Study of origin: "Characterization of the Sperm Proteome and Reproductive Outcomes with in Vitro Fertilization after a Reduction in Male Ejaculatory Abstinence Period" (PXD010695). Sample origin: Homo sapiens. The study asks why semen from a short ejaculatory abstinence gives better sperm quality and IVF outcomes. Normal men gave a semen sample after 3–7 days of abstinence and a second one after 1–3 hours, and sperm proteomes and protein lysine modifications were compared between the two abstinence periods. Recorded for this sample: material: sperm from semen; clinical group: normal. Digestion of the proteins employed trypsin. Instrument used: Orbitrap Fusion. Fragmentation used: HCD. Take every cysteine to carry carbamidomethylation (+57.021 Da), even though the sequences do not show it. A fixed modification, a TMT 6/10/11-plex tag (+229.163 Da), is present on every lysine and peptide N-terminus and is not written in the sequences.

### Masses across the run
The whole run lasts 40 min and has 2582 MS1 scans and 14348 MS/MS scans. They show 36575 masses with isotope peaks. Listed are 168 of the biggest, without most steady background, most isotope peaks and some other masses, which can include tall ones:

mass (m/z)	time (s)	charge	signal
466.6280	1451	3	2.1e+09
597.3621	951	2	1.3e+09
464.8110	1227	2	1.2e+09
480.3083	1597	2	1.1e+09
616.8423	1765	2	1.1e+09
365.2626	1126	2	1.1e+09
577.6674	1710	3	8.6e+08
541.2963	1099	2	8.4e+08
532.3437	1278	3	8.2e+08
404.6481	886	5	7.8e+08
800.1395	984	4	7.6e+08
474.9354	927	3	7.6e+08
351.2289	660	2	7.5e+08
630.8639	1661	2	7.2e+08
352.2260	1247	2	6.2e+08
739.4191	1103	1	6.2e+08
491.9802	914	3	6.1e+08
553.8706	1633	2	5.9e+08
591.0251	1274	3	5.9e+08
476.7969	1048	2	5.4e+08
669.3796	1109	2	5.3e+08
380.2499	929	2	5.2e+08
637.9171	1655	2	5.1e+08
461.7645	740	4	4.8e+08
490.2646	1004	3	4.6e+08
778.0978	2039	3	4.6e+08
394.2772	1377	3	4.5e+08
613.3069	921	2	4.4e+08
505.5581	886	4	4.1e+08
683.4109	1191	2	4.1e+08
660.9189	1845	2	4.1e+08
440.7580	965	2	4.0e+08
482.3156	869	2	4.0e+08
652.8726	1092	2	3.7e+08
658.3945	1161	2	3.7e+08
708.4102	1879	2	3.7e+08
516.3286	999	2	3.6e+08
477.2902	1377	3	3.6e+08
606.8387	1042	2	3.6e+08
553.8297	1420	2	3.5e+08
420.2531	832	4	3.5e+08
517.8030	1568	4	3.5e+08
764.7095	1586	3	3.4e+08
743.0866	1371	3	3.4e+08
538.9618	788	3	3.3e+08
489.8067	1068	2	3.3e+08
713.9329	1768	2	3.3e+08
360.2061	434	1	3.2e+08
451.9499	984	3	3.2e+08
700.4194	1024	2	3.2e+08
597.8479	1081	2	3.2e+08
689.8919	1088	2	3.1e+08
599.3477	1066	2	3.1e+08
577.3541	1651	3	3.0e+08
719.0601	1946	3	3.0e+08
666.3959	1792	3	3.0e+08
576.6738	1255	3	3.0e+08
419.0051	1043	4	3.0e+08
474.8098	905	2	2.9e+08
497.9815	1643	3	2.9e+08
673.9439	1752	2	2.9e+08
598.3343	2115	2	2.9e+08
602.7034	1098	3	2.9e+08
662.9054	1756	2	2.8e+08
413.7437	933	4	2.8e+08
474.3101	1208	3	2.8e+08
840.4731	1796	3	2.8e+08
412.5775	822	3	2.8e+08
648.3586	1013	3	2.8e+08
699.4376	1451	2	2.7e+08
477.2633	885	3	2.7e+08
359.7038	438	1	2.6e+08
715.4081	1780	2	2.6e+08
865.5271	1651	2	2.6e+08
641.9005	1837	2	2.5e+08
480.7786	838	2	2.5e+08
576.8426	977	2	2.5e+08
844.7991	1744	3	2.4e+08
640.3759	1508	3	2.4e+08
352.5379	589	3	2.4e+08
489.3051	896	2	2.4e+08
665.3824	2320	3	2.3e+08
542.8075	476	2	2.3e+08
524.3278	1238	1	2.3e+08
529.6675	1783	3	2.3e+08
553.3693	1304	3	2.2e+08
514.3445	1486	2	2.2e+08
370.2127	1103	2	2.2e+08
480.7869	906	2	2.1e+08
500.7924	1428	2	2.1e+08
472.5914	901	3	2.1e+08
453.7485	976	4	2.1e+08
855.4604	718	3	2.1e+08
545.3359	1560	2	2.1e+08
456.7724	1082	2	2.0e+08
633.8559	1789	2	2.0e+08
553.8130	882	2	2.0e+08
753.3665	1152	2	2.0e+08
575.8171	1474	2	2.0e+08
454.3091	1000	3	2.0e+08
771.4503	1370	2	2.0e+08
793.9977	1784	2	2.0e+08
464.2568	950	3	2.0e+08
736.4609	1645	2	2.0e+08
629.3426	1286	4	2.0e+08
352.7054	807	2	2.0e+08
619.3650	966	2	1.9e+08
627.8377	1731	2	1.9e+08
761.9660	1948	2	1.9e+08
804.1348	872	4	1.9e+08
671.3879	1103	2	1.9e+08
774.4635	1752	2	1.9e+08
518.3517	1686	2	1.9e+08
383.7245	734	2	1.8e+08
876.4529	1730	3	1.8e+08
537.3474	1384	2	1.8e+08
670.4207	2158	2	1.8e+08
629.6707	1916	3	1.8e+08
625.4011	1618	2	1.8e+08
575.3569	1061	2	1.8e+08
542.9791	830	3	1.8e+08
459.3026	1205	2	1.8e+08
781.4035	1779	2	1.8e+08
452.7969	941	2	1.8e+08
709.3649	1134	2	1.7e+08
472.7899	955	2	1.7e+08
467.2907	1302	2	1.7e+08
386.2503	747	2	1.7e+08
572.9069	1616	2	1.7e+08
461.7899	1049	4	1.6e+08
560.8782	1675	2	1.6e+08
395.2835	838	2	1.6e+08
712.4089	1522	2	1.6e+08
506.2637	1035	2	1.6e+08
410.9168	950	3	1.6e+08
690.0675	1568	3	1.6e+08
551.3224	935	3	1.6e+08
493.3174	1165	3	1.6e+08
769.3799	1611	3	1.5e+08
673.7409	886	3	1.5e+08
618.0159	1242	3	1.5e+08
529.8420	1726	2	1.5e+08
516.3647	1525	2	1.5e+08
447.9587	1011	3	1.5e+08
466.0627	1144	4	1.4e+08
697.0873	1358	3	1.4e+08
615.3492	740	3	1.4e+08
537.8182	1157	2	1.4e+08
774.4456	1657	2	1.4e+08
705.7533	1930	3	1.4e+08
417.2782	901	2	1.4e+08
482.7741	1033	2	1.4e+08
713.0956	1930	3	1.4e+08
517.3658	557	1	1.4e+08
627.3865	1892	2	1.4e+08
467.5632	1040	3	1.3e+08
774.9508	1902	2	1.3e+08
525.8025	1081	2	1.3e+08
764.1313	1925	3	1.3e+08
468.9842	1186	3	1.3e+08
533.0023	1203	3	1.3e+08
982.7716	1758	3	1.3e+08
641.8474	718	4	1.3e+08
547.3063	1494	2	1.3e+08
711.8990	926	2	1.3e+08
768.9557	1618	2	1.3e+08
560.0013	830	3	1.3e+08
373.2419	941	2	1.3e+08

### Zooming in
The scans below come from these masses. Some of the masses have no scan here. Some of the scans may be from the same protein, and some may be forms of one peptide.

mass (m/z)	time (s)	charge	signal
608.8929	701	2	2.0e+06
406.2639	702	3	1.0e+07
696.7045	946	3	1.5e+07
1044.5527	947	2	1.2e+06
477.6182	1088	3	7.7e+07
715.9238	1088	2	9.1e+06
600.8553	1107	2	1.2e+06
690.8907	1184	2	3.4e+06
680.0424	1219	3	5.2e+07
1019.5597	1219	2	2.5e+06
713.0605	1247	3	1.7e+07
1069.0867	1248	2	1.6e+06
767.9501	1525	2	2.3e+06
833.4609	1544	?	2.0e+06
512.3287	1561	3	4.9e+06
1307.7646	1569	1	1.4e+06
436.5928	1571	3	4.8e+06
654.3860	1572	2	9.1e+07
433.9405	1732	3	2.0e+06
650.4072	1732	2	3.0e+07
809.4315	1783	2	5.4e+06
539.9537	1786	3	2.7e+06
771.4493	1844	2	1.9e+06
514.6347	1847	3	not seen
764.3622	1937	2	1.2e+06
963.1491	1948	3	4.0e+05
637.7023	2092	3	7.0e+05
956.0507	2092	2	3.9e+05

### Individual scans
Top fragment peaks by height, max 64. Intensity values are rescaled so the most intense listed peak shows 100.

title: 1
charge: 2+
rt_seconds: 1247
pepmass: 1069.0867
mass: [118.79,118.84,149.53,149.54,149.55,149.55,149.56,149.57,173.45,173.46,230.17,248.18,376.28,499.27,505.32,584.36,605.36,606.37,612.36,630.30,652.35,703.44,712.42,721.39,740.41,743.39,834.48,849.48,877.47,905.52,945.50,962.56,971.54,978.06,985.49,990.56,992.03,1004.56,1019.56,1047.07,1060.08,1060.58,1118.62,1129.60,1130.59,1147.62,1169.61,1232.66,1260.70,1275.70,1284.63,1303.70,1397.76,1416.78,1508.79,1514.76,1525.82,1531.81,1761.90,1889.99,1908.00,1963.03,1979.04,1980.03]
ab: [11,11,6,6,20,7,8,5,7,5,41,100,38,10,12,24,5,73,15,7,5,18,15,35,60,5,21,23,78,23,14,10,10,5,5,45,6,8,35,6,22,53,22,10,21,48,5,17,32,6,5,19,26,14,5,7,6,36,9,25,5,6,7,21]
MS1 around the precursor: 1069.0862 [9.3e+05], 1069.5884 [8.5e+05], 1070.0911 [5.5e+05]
Plausible peptides: {"Q(-17.03)ASIQHIQNAIDTEK": "more likely than not"}
Source protein: ATP synthase peripheral stalk subunit b, mitochondrial (ATP5PB, P24539), if the peptide is right
Matched peaks:
230.17: tag ion
376.28: y1
499.27: b3
505.32: y2
584.36: a4
606.37: y3
612.36: b4
652.35: b10^2+
712.42: a5
721.39: y4
740.41: b5
834.48: y5
849.48: a6
877.47: b6
905.52: y6
962.56: a7
990.56: b7
1019.56: y7
1060.08: precursor-H2O^2+
1060.58: precursor-NH3^2+
1118.62: b8
1129.60: y8-H2O
1130.59: y8-NH3
1147.62: y8
1232.66: b9
1260.70: y9
1275.70: a10
1303.70: b10
1397.76: y10
1416.78: b11
1508.79: y11-NH3
1525.82: y11
1531.81: b12
1761.90: b14

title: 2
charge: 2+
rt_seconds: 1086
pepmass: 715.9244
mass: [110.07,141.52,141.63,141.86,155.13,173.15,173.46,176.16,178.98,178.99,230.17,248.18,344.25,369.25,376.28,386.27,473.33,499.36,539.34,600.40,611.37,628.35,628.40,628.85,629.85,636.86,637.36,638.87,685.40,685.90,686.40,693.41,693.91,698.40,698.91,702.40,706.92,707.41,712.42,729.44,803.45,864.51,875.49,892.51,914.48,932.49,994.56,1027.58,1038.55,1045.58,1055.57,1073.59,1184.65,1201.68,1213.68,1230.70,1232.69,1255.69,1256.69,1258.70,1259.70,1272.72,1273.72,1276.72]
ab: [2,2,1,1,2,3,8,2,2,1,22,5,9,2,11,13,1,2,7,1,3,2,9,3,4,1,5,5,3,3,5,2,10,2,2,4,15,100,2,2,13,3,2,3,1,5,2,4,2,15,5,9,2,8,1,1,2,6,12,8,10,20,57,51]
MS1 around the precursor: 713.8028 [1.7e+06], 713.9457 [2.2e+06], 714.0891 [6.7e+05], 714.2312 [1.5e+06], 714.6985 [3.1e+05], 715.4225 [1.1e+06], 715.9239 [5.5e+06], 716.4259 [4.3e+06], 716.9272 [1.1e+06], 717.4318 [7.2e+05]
Plausible peptides: {"RLETYYK": "almost certain"}
Source protein: Adenylate kinase isoenzyme 1 (AK1, P00568)
Matched peaks:
230.17: tag ion
376.28: y1
386.27: b1
499.36: b2
539.34: y2
600.40: a3
611.37: b3-NH3
628.40: b3
702.40: y3
706.92: precursor-H2O^2+
707.41: precursor-NH3^2+
712.42: b4-NH3
729.44: b4
803.45: y4
864.51: a5
875.49: b5-NH3
892.51: b5
914.48: y5-H2O
932.49: y5
1027.58: a6
1038.55: b6-NH3
1045.58: y6
1055.57: b6

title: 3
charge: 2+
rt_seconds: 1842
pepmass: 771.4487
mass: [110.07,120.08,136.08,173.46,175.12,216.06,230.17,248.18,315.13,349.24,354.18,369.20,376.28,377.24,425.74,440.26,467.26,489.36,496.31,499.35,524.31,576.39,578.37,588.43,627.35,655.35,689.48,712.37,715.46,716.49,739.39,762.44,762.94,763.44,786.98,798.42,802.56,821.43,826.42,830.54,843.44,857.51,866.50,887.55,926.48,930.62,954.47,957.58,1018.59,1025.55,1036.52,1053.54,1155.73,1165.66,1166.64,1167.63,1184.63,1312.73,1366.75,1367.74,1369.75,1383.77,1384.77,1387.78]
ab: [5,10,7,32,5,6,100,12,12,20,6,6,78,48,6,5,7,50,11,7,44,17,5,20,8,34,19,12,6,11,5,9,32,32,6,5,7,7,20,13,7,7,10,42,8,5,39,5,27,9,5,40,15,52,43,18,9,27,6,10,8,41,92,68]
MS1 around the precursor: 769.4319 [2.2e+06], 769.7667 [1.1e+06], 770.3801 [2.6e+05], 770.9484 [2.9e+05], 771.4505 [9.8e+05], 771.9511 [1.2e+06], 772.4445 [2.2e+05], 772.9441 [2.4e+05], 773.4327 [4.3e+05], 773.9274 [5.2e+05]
Plausible peptides: {"FFMGNQVLK": "almost certain"}
Source protein: X-ray repair cross-complementing protein 5 (XRCC5, P13010)
Matched peaks:
120.08: imm(F)
230.17: tag ion
349.24: a1
376.28: y1
377.24: b1
489.36: y2
496.31: a2
524.31: b2
588.43: y3
627.35: a3
655.35: b3
712.37: b4
716.49: y4
762.44: precursor-H2O^2+
762.94: precursor-NH3^2+
763.44: precursor-NH3^2+ 13C
798.42: a5
826.42: b5
830.54: y5
887.55: y6
926.48: a6
954.47: b6
1018.59: y7
1025.55: a7
1036.52: b7-NH3
1053.54: b7
1165.66: y8

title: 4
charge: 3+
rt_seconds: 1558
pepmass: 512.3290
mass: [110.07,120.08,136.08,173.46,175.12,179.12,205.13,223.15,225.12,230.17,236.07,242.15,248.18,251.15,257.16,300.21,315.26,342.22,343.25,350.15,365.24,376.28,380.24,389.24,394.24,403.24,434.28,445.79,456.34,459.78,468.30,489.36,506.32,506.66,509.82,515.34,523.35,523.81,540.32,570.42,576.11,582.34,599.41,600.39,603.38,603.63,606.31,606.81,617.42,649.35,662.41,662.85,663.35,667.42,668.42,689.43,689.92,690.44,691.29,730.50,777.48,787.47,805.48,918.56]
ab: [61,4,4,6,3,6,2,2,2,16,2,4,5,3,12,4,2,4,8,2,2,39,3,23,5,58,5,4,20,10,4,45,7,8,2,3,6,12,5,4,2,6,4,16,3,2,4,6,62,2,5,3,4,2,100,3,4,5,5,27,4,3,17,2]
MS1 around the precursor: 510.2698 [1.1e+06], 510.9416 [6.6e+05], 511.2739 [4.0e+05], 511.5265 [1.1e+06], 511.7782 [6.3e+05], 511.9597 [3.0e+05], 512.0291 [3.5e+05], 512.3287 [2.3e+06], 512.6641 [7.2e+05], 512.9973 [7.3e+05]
Plausible peptides: {"LLPDHLQLK": "almost certain"}
Source protein: Homocysteine-responsive endoplasmic reticulum-resident ubiquitin-like domain member 2 protein (HERPUD2, Q9BSE4)
Matched peaks:
110.07: imm(H)
223.15: internal-HL-CO
230.17: tag ion
242.15: internal-LQ
251.15: internal-HL
315.26: a1
343.25: b1
350.15: internal-PDH
376.28: y1
394.24: b5-H2O^2+
403.24: b5^2+
434.28: y5^2+
456.34: b2
459.78: b6^2+
489.36: y2
506.32: precursor-H2O^3+
506.66: precursor-NH3^3+
523.81: b7^2+
540.32: y7^2+
599.41: y3-H2O
600.39: y3-NH3
617.42: y3
668.42: b4
730.50: y4
777.48: a5
787.47: b5-H2O
805.48: b5
918.56: b6

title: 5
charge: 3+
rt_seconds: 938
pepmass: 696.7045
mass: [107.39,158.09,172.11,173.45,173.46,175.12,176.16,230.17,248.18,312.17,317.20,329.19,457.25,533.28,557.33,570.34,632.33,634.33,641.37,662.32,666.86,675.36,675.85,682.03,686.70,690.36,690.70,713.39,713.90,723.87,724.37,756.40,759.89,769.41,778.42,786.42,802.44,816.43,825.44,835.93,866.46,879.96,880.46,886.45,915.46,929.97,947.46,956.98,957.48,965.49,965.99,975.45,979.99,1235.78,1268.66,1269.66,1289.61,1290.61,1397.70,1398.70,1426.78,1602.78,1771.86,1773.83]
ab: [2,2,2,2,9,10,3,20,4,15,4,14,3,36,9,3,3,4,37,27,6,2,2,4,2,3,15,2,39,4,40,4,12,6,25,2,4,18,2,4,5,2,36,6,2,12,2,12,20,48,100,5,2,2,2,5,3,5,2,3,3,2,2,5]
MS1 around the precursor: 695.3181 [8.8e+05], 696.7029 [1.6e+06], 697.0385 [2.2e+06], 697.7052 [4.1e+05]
Plausible peptides: {"STDEPSEKDALQPGR": "almost certain"}
Source protein: Fructose-1,6-bisphosphatase 1 (FBP1, P09467)
Matched peaks:
158.09: y1-NH3
175.12: y1
230.17: tag ion
312.17: y3-NH3
317.20: b1
329.19: y3
457.25: y4
533.28: b3
557.33: y8^2+
570.34: y5
634.33: a4
641.37: y6
662.32: b4
666.86: b8^2+
690.70: precursor-H2O^3+
713.90: y11^2+
724.37: b9^2+
756.40: y7
759.89: b10^2+
769.41: y12-H2O^2+
778.42: y12^2+
786.42: internal-PSEKD
816.43: b11^2+
835.93: y13^2+
880.46: b12^2+
886.45: y14^2+
947.46: a7
975.45: b7
1426.78: y11

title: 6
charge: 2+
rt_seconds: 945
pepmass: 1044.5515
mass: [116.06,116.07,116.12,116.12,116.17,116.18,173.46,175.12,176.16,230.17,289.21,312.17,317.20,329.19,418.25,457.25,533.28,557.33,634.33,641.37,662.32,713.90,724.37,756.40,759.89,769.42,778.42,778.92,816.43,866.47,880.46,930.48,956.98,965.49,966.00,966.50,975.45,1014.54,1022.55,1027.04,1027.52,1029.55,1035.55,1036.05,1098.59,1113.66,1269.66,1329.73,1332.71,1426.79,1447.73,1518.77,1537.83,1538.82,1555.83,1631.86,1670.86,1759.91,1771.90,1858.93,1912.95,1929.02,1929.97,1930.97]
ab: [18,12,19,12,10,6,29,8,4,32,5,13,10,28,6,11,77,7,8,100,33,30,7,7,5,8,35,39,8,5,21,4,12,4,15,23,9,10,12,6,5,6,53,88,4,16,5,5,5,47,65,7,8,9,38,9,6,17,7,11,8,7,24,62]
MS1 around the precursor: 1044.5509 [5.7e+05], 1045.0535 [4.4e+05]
Same neutral mass as scan 5, at another charge and at about the same time. The peaks in common include scan 5's y3, y4, y6, y7, y8^2+, y11, y11^2+ and y12^2+.
Plausible peptides: {"STDEPSEKDALQPGR": "almost certain"}
Source protein: Fructose-1,6-bisphosphatase 1 (FBP1, P09467)
Matched peaks:
175.12: y1
230.17: tag ion
289.21: a1
312.17: y3-NH3
317.20: b1
329.19: y3
418.25: b2
457.25: y4
533.28: b3
557.33: y8^2+
634.33: a4
641.37: y6
662.32: b4
713.90: y11^2+
724.37: b9^2+
756.40: y7
759.89: b10^2+
769.42: y12-H2O^2+
778.42: y12^2+
778.92: y12^2+ 13C
816.43: b11^2+
880.46: b12^2+
975.45: b7
1035.55: precursor-H2O^2+
1036.05: precursor-NH3^2+
1113.66: y8
1329.73: y10
1332.71: b8
1426.79: y11
1447.73: b9
1518.77: b10
1537.83: y12-H2O
1538.82: y12-NH3
1555.83: y12
1631.86: b11
1670.86: y13
1759.91: b12
1771.90: y14

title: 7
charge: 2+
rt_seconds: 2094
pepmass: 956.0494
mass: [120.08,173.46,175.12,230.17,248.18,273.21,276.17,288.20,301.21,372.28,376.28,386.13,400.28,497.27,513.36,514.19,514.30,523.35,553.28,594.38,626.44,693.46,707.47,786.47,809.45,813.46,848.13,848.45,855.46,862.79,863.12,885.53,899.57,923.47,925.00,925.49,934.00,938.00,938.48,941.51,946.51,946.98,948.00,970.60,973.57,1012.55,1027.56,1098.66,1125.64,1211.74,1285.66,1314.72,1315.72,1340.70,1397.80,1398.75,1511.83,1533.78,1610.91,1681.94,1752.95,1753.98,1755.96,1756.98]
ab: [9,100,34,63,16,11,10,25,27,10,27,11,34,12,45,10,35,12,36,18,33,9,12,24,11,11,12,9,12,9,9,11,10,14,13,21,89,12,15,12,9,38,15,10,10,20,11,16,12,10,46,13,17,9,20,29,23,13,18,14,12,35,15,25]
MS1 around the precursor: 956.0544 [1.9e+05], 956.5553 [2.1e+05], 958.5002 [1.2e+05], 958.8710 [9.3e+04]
Plausible peptides: {"AVLICLAQLGEPELR": "almost certain"}
Source protein: Telomere length regulation protein TEL2 homolog (TELO2, Q9Y4R8)
Matched peaks:
175.12: y1
230.17: tag ion
273.21: a1
288.20: y2
301.21: b1
372.28: a2
400.28: b2
497.27: y4-NH3
513.36: b3
514.30: y4
626.44: b4
786.47: b5
813.46: y7
899.57: b6
941.51: y8
970.60: b7
1012.55: y9
1098.66: b8
1125.64: y10
1211.74: b9
1285.66: y11
1397.80: b11
1398.75: y12
1511.83: y13
1610.91: y14

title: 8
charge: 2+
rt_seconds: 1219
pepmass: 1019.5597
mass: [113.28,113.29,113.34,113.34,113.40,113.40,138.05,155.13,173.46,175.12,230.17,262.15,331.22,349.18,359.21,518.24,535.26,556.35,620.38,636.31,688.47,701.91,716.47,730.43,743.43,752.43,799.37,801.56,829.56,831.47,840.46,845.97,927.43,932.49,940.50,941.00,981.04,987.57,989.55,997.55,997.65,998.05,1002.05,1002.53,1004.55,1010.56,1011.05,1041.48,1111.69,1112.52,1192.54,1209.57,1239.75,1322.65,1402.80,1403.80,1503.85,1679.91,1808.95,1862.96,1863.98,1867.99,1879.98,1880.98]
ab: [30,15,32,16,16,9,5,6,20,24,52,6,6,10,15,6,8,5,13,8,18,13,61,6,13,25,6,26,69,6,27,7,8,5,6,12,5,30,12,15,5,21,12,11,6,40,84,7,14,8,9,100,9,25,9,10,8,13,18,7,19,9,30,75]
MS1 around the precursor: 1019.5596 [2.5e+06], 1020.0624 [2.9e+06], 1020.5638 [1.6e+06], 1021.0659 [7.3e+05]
Plausible peptides: {"EKLPANQYTWSSR": "almost certain"}
Source protein: Tripeptidyl-peptidase 2 (TPP2, P29144)
Matched peaks:
175.12: y1
230.17: tag ion
262.15: y2
331.22: a1
349.18: y3
359.21: b1
518.24: y4-NH3
535.26: y4
556.35: b6^2+
620.38: b7^2+
636.31: y5
688.47: a2
701.91: b8^2+
716.47: b2
743.43: b9-H2O^2+
752.43: b9^2+
799.37: y6
801.56: a3
829.56: b3
840.46: y12^2+
927.43: y7
997.65: b5
1010.56: precursor-H2O^2+
1011.05: precursor-NH3^2+
1041.48: y8
1111.69: b6
1112.52: y9
1192.54: y10-NH3
1209.57: y10
1239.75: b7
1322.65: y11
1402.80: b8
1403.80: b8 13C
1503.85: b9
1679.91: y12

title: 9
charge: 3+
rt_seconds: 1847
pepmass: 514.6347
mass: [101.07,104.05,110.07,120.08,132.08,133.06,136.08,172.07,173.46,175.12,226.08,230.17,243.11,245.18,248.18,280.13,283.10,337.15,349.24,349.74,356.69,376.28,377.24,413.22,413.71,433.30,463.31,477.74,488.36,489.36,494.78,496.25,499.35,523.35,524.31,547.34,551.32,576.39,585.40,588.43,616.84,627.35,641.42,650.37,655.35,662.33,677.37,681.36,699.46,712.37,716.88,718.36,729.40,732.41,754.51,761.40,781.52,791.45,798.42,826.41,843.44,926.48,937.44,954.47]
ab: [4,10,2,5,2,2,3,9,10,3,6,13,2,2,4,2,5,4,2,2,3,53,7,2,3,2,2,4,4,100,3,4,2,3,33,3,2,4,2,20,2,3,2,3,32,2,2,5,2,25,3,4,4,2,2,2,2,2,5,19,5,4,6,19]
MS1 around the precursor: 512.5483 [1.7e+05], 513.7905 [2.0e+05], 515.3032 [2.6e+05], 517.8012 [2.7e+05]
Same neutral mass as scan 3, at another charge and at about the same time. The peaks in common include that scan's b2, b3, b4, b5, b6, y1, y2 and y3.
Plausible peptides: {"FFMGNQVLK": "almost certain"}
Source protein: X-ray repair cross-complementing protein 5 (XRCC5, P13010)
Matched peaks:
101.07: imm(Q)
104.05: imm(M)
120.08: imm(F)
172.07: internal-GN
230.17: tag ion
243.11: internal-NQ
245.18: y2^2+
349.24: a1
376.28: y1
377.24: b1
489.36: y2
524.31: b2
588.43: y3
627.35: a3
655.35: b3
699.46: y4-NH3
712.37: b4
798.42: a5
826.41: b5
926.48: a6
937.44: b6-NH3
954.47: b6

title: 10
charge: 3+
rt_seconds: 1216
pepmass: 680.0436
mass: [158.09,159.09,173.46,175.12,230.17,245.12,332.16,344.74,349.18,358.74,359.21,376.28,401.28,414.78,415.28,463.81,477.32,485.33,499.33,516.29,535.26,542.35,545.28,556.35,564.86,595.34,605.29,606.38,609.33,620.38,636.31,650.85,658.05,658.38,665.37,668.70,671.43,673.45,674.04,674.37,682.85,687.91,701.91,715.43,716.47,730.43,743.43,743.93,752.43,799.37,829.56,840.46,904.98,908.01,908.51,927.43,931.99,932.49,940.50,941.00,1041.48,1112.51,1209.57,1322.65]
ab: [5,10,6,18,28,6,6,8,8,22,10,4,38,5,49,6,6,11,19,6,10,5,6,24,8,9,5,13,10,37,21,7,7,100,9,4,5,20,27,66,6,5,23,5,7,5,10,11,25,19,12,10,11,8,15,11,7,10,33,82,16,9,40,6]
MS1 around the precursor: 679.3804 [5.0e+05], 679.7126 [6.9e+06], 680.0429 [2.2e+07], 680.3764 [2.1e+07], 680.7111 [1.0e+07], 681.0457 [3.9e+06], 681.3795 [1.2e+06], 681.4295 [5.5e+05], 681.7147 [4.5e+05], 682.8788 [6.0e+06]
The same neutral mass as scan 8, at another charge and at about the same time. Shared peaks include scan 8's y5, y6, y7, y8, y9, y10, y11 and y12^2+.
Plausible peptides: {"EKLPANQYTWSSR": "almost certain"}
Source protein: Tripeptidyl-peptidase 2 (TPP2, P29144)
Matched peaks:
158.09: y1-NH3
159.09: imm(W)
175.12: y1
230.17: tag ion
245.12: y2-NH3
332.16: y3-NH3
349.18: y3
358.74: b2^2+
359.21: b1
415.28: b3^2+
463.81: b4^2+
499.33: b5^2+
535.26: y4
556.35: b6^2+
605.29: y10^2+
620.38: b7^2+
636.31: y5
674.04: precursor-H2O^3+
674.37: precursor-NH3^3+
701.91: b8^2+
716.47: b2
743.43: b9-H2O^2+
743.93: b9-NH3^2+
752.43: b9^2+
799.37: y6
829.56: b3
840.46: y12^2+
927.43: y7
1041.48: y8
1112.51: y9
1209.57: y10
1322.65: y11

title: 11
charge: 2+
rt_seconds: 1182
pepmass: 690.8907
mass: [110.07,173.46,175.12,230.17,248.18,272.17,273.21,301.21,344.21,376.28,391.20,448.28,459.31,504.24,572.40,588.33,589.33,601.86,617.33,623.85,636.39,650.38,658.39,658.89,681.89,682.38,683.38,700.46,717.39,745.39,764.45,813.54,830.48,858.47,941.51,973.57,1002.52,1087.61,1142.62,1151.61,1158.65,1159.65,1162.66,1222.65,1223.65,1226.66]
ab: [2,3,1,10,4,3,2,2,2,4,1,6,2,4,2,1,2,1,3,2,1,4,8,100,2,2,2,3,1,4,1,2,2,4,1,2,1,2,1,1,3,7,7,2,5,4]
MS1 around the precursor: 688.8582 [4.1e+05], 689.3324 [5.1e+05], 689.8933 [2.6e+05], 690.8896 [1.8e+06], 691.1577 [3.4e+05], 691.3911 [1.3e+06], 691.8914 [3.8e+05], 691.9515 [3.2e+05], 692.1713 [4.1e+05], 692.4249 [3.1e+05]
Plausible peptides: {"NCIQLM(+15.99)K": "highly likely"}
Source protein: Tripeptidyl-peptidase 2 (TPP2, P29144)
Matched peaks:
230.17: tag ion
344.21: b1
376.28: y1
459.31: y2-CH4SO
504.24: b2
572.40: y3-CH4SO
589.33: a3
617.33: b3
636.39: y3
658.89: precursor-CH4SO^2+
681.89: precursor-H2O^2+
682.38: precursor-NH3^2+
700.46: y4-CH4SO
717.39: a4
745.39: b4
764.45: y4
813.54: y5-CH4SO
830.48: a5
858.47: b5
973.57: y6-CH4SO

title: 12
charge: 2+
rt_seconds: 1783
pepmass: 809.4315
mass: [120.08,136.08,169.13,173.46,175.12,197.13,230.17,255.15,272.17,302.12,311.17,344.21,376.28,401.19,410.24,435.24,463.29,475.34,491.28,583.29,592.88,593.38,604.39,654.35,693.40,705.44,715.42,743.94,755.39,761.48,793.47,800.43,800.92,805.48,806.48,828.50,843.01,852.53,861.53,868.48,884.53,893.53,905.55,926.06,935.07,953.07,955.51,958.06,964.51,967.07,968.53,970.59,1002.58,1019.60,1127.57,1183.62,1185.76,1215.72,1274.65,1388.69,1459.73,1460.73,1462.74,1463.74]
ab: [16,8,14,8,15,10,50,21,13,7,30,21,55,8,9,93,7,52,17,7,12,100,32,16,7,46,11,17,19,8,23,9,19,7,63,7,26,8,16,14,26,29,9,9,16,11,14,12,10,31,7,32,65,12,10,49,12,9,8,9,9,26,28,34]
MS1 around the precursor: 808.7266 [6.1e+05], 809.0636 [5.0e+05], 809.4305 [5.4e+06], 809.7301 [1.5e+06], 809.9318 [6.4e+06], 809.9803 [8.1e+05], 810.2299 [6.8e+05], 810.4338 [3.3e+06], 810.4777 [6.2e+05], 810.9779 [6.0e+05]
Plausible peptides: {"NFYTLSIDYPR": "almost certain"}
Source protein: Probable inactive ribonuclease-like protein 13 (RNASE13, Q5GAN3)
Matched peaks:
120.08: imm(F)
136.08: imm(Y)
175.12: y1
230.17: tag ion
255.15: y2-NH3
272.17: y2
344.21: b1
435.24: y3
463.29: a2
491.28: b2
654.35: b3
755.39: b4
800.43: precursor-H2O^2+
800.92: precursor-NH3^2+
868.48: b5
955.51: b6
964.51: y8
1127.57: y9
1183.62: b8
1274.65: y10

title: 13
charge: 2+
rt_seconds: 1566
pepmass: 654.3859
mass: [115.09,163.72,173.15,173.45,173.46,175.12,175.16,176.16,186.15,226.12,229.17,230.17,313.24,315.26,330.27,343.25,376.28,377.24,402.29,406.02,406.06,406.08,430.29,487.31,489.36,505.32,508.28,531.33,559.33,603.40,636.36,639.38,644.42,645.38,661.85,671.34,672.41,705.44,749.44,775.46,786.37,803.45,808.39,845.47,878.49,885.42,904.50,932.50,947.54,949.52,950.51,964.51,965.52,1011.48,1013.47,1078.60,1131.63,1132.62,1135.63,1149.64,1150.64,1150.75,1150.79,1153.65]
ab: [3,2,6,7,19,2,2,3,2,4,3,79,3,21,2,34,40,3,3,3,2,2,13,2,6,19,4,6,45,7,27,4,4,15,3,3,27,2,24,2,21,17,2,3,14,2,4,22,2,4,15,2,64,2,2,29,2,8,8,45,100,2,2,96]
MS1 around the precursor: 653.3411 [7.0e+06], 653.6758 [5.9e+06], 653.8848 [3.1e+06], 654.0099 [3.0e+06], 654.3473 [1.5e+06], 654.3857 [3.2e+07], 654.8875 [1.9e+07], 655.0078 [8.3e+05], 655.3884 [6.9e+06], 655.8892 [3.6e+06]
Plausible peptides: {"LSEIMEK": "almost certain"}
Source protein: Adenylate kinase isoenzyme 1 (AK1, P00568)
Matched peaks:
230.17: tag ion
315.26: a1
343.25: b1
376.28: y1
402.29: a2
430.29: b2
487.31: y2-H2O
505.32: y2
531.33: a3
559.33: b3
636.36: y3
644.42: a4
645.38: precursor-H2O^2+
672.41: b4
749.44: y4
775.46: a5
803.45: b5
878.49: y5
904.50: a6
932.50: b6
965.52: y6
Probable co-eluting peptide: FMYDPQTDQNIK, charge 3, m/z 653.34; its peaks: y2 489.36, b2 508.28, y3 603.40, b3 671.34, b4 786.37, y6 947.54, b6 1011.48

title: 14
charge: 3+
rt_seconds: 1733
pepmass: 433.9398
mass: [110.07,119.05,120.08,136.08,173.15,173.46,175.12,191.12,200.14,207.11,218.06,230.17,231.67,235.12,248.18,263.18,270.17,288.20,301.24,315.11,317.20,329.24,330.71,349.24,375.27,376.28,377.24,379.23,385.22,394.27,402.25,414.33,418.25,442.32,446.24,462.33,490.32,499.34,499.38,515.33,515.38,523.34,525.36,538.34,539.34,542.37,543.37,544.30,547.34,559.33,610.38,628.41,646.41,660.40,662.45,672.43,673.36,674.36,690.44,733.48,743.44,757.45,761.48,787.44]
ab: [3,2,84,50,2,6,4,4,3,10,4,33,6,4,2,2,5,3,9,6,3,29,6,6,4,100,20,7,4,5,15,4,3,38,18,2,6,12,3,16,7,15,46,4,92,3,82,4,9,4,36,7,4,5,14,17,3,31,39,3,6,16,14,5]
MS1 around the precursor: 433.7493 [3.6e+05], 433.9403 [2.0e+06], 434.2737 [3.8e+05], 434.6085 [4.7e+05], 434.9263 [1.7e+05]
Plausible peptides: {"VLTFAYK": "almost certain"}
Source protein: Tripeptidyl-peptidase 2 (TPP2, P29144)
Matched peaks:
120.08: imm(F)
136.08: imm(Y)
230.17: tag ion
270.17: y2^2+
301.24: a1
329.24: b1
376.28: y1
414.33: a2
442.32: b2
515.38: a3
525.36: b3-H2O
539.34: y2
543.37: b3
610.38: y3
662.45: a4
672.43: b4-H2O
690.44: b4
733.48: a5
761.48: b5

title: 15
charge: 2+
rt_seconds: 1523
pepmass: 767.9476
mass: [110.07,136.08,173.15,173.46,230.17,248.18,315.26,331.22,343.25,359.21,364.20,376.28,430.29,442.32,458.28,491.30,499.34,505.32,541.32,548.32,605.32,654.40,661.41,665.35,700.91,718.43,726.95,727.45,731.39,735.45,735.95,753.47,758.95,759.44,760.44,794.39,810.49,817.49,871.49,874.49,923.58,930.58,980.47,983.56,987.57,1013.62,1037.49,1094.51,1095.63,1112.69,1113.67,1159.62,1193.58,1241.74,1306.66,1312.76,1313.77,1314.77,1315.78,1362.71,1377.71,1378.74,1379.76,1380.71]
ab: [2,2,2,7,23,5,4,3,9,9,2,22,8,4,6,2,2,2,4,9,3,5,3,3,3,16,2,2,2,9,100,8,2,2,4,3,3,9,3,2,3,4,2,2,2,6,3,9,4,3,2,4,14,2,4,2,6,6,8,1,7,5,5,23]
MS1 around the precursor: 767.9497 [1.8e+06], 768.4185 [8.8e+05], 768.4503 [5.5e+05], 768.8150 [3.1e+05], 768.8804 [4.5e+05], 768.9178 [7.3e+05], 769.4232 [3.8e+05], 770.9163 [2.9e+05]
Plausible peptides: {"EVM(+15.99)LVGIGDK": "almost certain"}
Source protein: ATP synthase F(1) complex subunit gamma, mitochondrial (ATP5F1C, P36542)
Matched peaks:
230.17: tag ion
331.22: a1
359.21: b1
376.28: y1
430.29: a2
458.28: b2
491.30: y2
541.32: b3-CH4SO
548.32: y3
605.32: b3
654.40: b4-CH4SO
661.41: y4
718.43: y5
735.95: precursor-CH4SO^2+
753.47: b5-CH4SO
758.95: precursor-H2O^2+
759.44: precursor-NH3^2+
810.49: b6-CH4SO
874.49: b6
923.58: b7-CH4SO
930.58: y7
987.57: b7
1013.62: y8-CH4SO
1095.63: b9-CH4SO
1112.69: y9-CH4SO
1159.62: b9
Probable co-eluting peptide: IVGGWECEK, charge 2, m/z 768.42; its peaks: b2 442.32, b3 499.34, y2 505.32, y3 665.35, y4 794.39, b6 871.49, y5 980.47, y6 1037.49, y7 1094.51, y8 1193.58

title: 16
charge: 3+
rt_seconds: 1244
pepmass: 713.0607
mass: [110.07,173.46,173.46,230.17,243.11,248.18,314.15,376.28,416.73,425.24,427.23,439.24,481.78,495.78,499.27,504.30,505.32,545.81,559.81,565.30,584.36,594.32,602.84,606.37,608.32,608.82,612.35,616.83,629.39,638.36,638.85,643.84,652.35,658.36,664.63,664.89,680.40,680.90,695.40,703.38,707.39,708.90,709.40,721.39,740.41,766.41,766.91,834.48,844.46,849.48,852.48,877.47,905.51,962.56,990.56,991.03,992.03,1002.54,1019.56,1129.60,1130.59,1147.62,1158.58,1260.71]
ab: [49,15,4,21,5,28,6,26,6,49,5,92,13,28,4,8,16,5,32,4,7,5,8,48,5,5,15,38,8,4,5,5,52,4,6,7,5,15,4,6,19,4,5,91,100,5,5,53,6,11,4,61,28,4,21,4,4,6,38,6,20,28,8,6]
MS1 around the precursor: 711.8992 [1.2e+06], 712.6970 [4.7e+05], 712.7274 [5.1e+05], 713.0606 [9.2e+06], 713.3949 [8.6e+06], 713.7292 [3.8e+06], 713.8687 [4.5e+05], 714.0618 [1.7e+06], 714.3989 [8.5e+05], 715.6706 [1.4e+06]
Plausible peptides: {"QASIQ(-17.03)HIQNAIDTEK": "about even", "Q(-17.03)ASIQHIQNAIDTEK": "less likely"}
Source protein: ATP synthase peripheral stalk subunit b, mitochondrial (ATP5PB, P24539), if the peptide is right
Matched peaks under the best match:
110.07: imm(H)
230.17: tag ion
243.11: internal-QN
314.15: internal-QNA
376.28: y1
427.23: internal-IQNA
439.24: b6^2+
495.78: b7^2+
499.27: b3-NH3
505.32: y2
559.81: b8^2+
565.30: y8-H2O^2+
606.37: y3
608.32: b9-NH3^2+
608.82: b9-NH3^2+ 13C
612.35: b4-NH3
616.83: b9^2+
629.39: b4
643.84: b10-NH3^2+
652.35: b10^2+
703.38: y4-H2O
707.39: precursor-NH3^3+
708.90: b11^2+
709.40: b11^2+ 13C
721.39: y4
740.41: b5
766.41: b12^2+
834.48: y5
849.48: a6
877.47: b6
905.51: y6
962.56: a7
990.56: b7
1002.54: y7-NH3
1019.56: y7
1129.60: y8-H2O
1130.59: y8-NH3
1147.62: y8
1260.71: y9

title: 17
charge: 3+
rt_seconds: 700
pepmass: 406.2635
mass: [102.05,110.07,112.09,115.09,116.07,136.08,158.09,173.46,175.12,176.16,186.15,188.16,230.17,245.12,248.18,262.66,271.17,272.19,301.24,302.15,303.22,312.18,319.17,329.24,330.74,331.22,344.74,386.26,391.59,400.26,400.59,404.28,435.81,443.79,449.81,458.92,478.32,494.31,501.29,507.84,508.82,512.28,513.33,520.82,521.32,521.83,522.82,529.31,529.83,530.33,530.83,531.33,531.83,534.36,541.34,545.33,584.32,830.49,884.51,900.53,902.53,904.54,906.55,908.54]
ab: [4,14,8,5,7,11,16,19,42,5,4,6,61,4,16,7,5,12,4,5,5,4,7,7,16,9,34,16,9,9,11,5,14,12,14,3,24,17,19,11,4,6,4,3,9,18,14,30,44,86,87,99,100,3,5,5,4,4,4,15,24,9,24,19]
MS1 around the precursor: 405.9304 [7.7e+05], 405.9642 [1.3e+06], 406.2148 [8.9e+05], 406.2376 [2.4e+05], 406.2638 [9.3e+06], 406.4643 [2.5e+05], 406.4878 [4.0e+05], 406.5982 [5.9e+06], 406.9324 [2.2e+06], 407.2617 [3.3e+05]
Plausible peptides: {"TKPLGSR": "almost certain"}
Source protein: Tripeptidyl-peptidase 2 (TPP2, P29144)
Matched peaks:
112.09: imm(R-NH3)
158.09: y1-NH3
175.12: y1
230.17: tag ion
245.12: y2-NH3
302.15: y3-NH3
303.22: a1
319.17: y3
331.22: b1
344.74: b2^2+
400.26: precursor-H2O^3+
400.59: precursor-H2O^3+ 13C
443.79: y6^2+
449.81: b4^2+
478.32: b5^2+
512.28: y5-NH3
521.83: b6^2+
529.31: y5

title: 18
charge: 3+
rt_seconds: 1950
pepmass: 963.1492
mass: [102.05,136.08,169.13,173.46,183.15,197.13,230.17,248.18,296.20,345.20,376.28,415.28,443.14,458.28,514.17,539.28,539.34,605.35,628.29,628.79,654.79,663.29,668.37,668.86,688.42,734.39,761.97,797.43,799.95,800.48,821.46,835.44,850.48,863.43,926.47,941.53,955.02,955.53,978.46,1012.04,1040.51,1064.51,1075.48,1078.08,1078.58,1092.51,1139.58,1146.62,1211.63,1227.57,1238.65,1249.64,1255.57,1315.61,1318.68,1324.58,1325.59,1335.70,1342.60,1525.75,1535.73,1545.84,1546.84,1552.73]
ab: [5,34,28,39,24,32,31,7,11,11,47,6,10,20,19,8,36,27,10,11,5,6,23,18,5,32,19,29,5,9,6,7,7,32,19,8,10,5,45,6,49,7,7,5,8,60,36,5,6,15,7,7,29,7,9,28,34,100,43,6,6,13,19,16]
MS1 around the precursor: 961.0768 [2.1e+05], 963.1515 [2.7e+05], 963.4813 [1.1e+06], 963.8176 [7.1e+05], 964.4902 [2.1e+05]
Plausible peptides: {"DIFEEDNYSPIPVVNEEEYK": "almost certain"}
Source protein: Exocyst complex component 6 (EXOC6, Q8TAG9)
Matched peaks:
102.05: imm(E)
136.08: imm(Y)
169.13: internal-PV-CO
197.13: internal-PV
230.17: tag ion
296.20: internal-PVV
345.20: b1
376.28: y1
458.28: b2
539.28: internal-PVVNE
539.34: y2
605.35: b3
734.39: b4
797.43: y4
835.44: a5
863.43: b5
926.47: y5
978.46: b6
1040.51: y6
1064.51: a7
1075.48: b7-NH3
1092.51: b7
1139.58: y7
1227.57: a8
1238.65: y8
1255.57: b8
1318.68: y9-NH3
1324.58: b9-H2O
1325.59: b9-H2O 13C
1335.70: y9
1342.60: b9
1545.84: y11
1546.84: y11 13C
1552.73: b11

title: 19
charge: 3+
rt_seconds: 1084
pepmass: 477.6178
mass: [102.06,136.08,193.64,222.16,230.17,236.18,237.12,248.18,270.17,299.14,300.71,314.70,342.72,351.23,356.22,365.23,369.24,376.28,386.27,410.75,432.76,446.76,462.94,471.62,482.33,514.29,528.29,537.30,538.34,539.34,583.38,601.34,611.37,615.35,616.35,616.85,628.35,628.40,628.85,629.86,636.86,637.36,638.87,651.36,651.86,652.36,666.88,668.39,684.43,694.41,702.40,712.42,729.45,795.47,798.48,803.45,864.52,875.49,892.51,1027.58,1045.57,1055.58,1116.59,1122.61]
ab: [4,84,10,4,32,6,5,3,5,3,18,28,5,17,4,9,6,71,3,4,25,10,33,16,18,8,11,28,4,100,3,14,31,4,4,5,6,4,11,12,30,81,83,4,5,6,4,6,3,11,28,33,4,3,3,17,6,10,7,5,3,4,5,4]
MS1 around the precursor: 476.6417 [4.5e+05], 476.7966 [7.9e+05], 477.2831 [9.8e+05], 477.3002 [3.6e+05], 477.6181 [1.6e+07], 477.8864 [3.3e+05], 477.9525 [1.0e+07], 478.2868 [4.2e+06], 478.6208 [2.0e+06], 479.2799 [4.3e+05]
Same neutral mass as scan 2, at another charge and at about the same time. The peaks in common include scan 2's b4, b5, b6, y1, y2, y3, y4 and y6.
Plausible peptides: {"RLETYYK": "almost certain"}
Source protein: Adenylate kinase isoenzyme 1 (AK1, P00568)
Matched peaks:
102.06: imm(E)
136.08: imm(Y)
193.64: b1^2+
230.17: tag ion
270.17: y2^2+
314.70: b3^2+
356.22: b4-H2O^2+
365.23: b4^2+
376.28: y1
386.27: b1
446.76: b5^2+
471.62: precursor-H2O^3+
482.33: b2-NH3
514.29: y6-H2O^2+
528.29: b6^2+
539.34: y2
611.37: b3-NH3
628.40: b3
702.40: y3
712.42: b4-NH3
729.45: b4
803.45: y4
864.52: a5
875.49: b5-NH3
892.51: b5
1027.58: a6
1045.57: y6
1055.58: b6

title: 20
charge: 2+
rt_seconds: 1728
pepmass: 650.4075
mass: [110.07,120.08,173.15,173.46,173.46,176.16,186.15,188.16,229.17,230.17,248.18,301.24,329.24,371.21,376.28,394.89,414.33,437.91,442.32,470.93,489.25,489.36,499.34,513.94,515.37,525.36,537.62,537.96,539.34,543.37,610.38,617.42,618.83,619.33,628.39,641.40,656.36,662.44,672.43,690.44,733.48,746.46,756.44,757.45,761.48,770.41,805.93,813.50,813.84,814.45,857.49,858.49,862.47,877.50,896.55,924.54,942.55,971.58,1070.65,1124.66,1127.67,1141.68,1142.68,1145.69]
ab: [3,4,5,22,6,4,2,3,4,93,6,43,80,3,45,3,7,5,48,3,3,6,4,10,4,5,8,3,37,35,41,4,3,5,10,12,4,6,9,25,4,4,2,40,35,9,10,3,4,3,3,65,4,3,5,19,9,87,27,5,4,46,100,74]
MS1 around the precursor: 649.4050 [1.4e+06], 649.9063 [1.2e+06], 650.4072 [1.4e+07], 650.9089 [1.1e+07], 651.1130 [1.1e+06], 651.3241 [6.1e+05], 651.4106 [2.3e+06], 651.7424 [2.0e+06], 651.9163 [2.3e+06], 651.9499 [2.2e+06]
The same neutral mass as scan 14, at another charge and at about the same time. Recurring here: scan 14's b1, b2, b3, b4, b5, y1, y2 and y3.
Plausible peptides: {"VLTFAYK": "almost certain"}
Source protein: Tripeptidyl-peptidase 2 (TPP2, P29144)
Matched peaks:
120.08: imm(F)
230.17: tag ion
301.24: a1
329.24: b1
376.28: y1
414.33: a2
442.32: b2
515.37: a3
525.36: b3-H2O
539.34: y2
543.37: b3
610.38: y3
641.40: precursor-H2O^2+
662.44: a4
672.43: b4-H2O
690.44: b4
733.48: a5
757.45: y4
761.48: b5
858.49: y5
896.55: a6
924.54: b6
971.58: y6

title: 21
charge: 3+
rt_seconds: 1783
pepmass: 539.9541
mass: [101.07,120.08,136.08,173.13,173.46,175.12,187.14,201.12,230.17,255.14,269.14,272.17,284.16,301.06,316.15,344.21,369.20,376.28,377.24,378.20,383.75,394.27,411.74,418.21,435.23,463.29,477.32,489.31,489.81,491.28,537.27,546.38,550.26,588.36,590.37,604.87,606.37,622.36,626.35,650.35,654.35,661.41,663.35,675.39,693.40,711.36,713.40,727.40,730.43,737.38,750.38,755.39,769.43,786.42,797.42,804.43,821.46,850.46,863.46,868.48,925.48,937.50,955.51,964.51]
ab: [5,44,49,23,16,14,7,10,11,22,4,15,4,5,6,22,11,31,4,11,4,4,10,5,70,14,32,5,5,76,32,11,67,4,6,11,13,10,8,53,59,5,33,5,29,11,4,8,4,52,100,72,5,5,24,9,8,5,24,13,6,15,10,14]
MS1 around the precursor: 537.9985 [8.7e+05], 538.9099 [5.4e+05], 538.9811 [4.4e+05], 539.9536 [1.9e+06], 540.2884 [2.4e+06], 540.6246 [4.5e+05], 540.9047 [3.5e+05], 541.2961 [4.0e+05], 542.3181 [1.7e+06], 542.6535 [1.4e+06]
The same neutral mass as scan 12, at another charge and at about the same time. The peaks in common include scan 12's b3, b4, b5, b6, y1, y2, y3 and y8.
Plausible peptides: {"NFYTLSIDYPR": "almost certain"}
Source protein: Probable inactive ribonuclease-like protein 13 (RNASE13, Q5GAN3)
Matched peaks:
120.08: imm(F)
136.08: imm(Y)
173.13: internal-LS-CO
175.12: y1
201.12: internal-LS
230.17: tag ion
255.14: y2-NH3
272.17: y2
316.15: internal-SID
344.21: b1
378.20: internal-YTL
418.21: y3-NH3
435.23: y3
463.29: a2
491.28: b2
550.26: y4
626.35: a3
654.35: b3
663.35: y5
727.40: a4
737.38: b4-H2O
750.38: y6
755.39: b4
850.46: b5-H2O
863.46: y7
868.48: b5
937.50: b6-H2O
955.51: b6
964.51: y8
Probable co-eluting peptide: FCLFQSETK, charge 3, m/z 539.96; its peaks: y1 376.28, y2 477.32, b2 537.27, y3 606.37, b3 650.35, y4 693.40, b4 797.42, y5 821.46, b5 925.48

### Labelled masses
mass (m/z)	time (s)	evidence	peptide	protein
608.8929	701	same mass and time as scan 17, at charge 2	TKPLGSR	TPP2
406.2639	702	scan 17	TKPLGSR	TPP2
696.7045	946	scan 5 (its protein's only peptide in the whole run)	STDEPSEKDALQPGR	FBP1 (rests on one peptide)
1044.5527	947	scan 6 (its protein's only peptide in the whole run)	STDEPSEKDALQPGR	FBP1 (rests on one peptide)
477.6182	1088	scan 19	RLETYYK	AK1
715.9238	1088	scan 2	RLETYYK	AK1
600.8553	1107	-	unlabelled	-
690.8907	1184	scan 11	NCIQLM(+15.99)K	TPP2
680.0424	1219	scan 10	EKLPANQYTWSSR	TPP2
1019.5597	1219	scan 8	EKLPANQYTWSSR	TPP2
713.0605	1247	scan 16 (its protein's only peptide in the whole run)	QASIQ(-17.03)HIQNAIDTEK (only a guess)	ATP5PB, if the peptide is right (rests on one peptide)
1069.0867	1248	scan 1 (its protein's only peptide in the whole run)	Q(-17.03)ASIQHIQNAIDTEK (uncertain)	ATP5PB, if the peptide is right (rests on one peptide)
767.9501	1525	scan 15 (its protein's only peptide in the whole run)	EVM(+15.99)LVGIGDK	ATP5F1C (rests on one peptide)
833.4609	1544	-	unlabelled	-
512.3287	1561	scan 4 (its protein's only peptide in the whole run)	LLPDHLQLK	HERPUD2 (rests on one peptide)
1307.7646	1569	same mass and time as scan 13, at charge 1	LSEIMEK	AK1
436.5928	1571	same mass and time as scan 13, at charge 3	LSEIMEK	AK1
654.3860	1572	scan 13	LSEIMEK	AK1
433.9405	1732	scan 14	VLTFAYK	TPP2
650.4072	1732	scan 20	VLTFAYK	TPP2
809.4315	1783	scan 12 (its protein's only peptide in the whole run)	NFYTLSIDYPR	RNASE13 (rests on one peptide)
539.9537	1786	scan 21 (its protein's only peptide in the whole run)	NFYTLSIDYPR	RNASE13 (rests on one peptide)
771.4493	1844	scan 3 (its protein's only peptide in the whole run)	FFMGNQVLK	XRCC5 (rests on one peptide)
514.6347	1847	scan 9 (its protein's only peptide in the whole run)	FFMGNQVLK	XRCC5 (rests on one peptide)
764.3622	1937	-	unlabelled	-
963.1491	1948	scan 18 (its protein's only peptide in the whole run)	DIFEEDNYSPIPVVNEEEYK	EXOC6 (rests on one peptide)
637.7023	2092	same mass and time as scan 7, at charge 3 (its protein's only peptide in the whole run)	AVLICLAQLGEPELR	TELO2 (rests on one peptide)
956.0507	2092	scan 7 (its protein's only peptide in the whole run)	AVLICLAQLGEPELR	TELO2 (rests on one peptide)

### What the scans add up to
- Scans 2, 13 and 19: 2 peptides of Adenylate kinase isoenzyme 1 (AK1, P00568). These scans cover residues 57-63 and 149-155 of its 194 residues.
- Scans 8, 10, 11, 14, 17 and 20: 4 peptides of Tripeptidyl-peptidase 2 (TPP2, P29144). These scans cover residues 400-412, 804-810, 1181-1187 and 1217-1223 of its 1249 residues.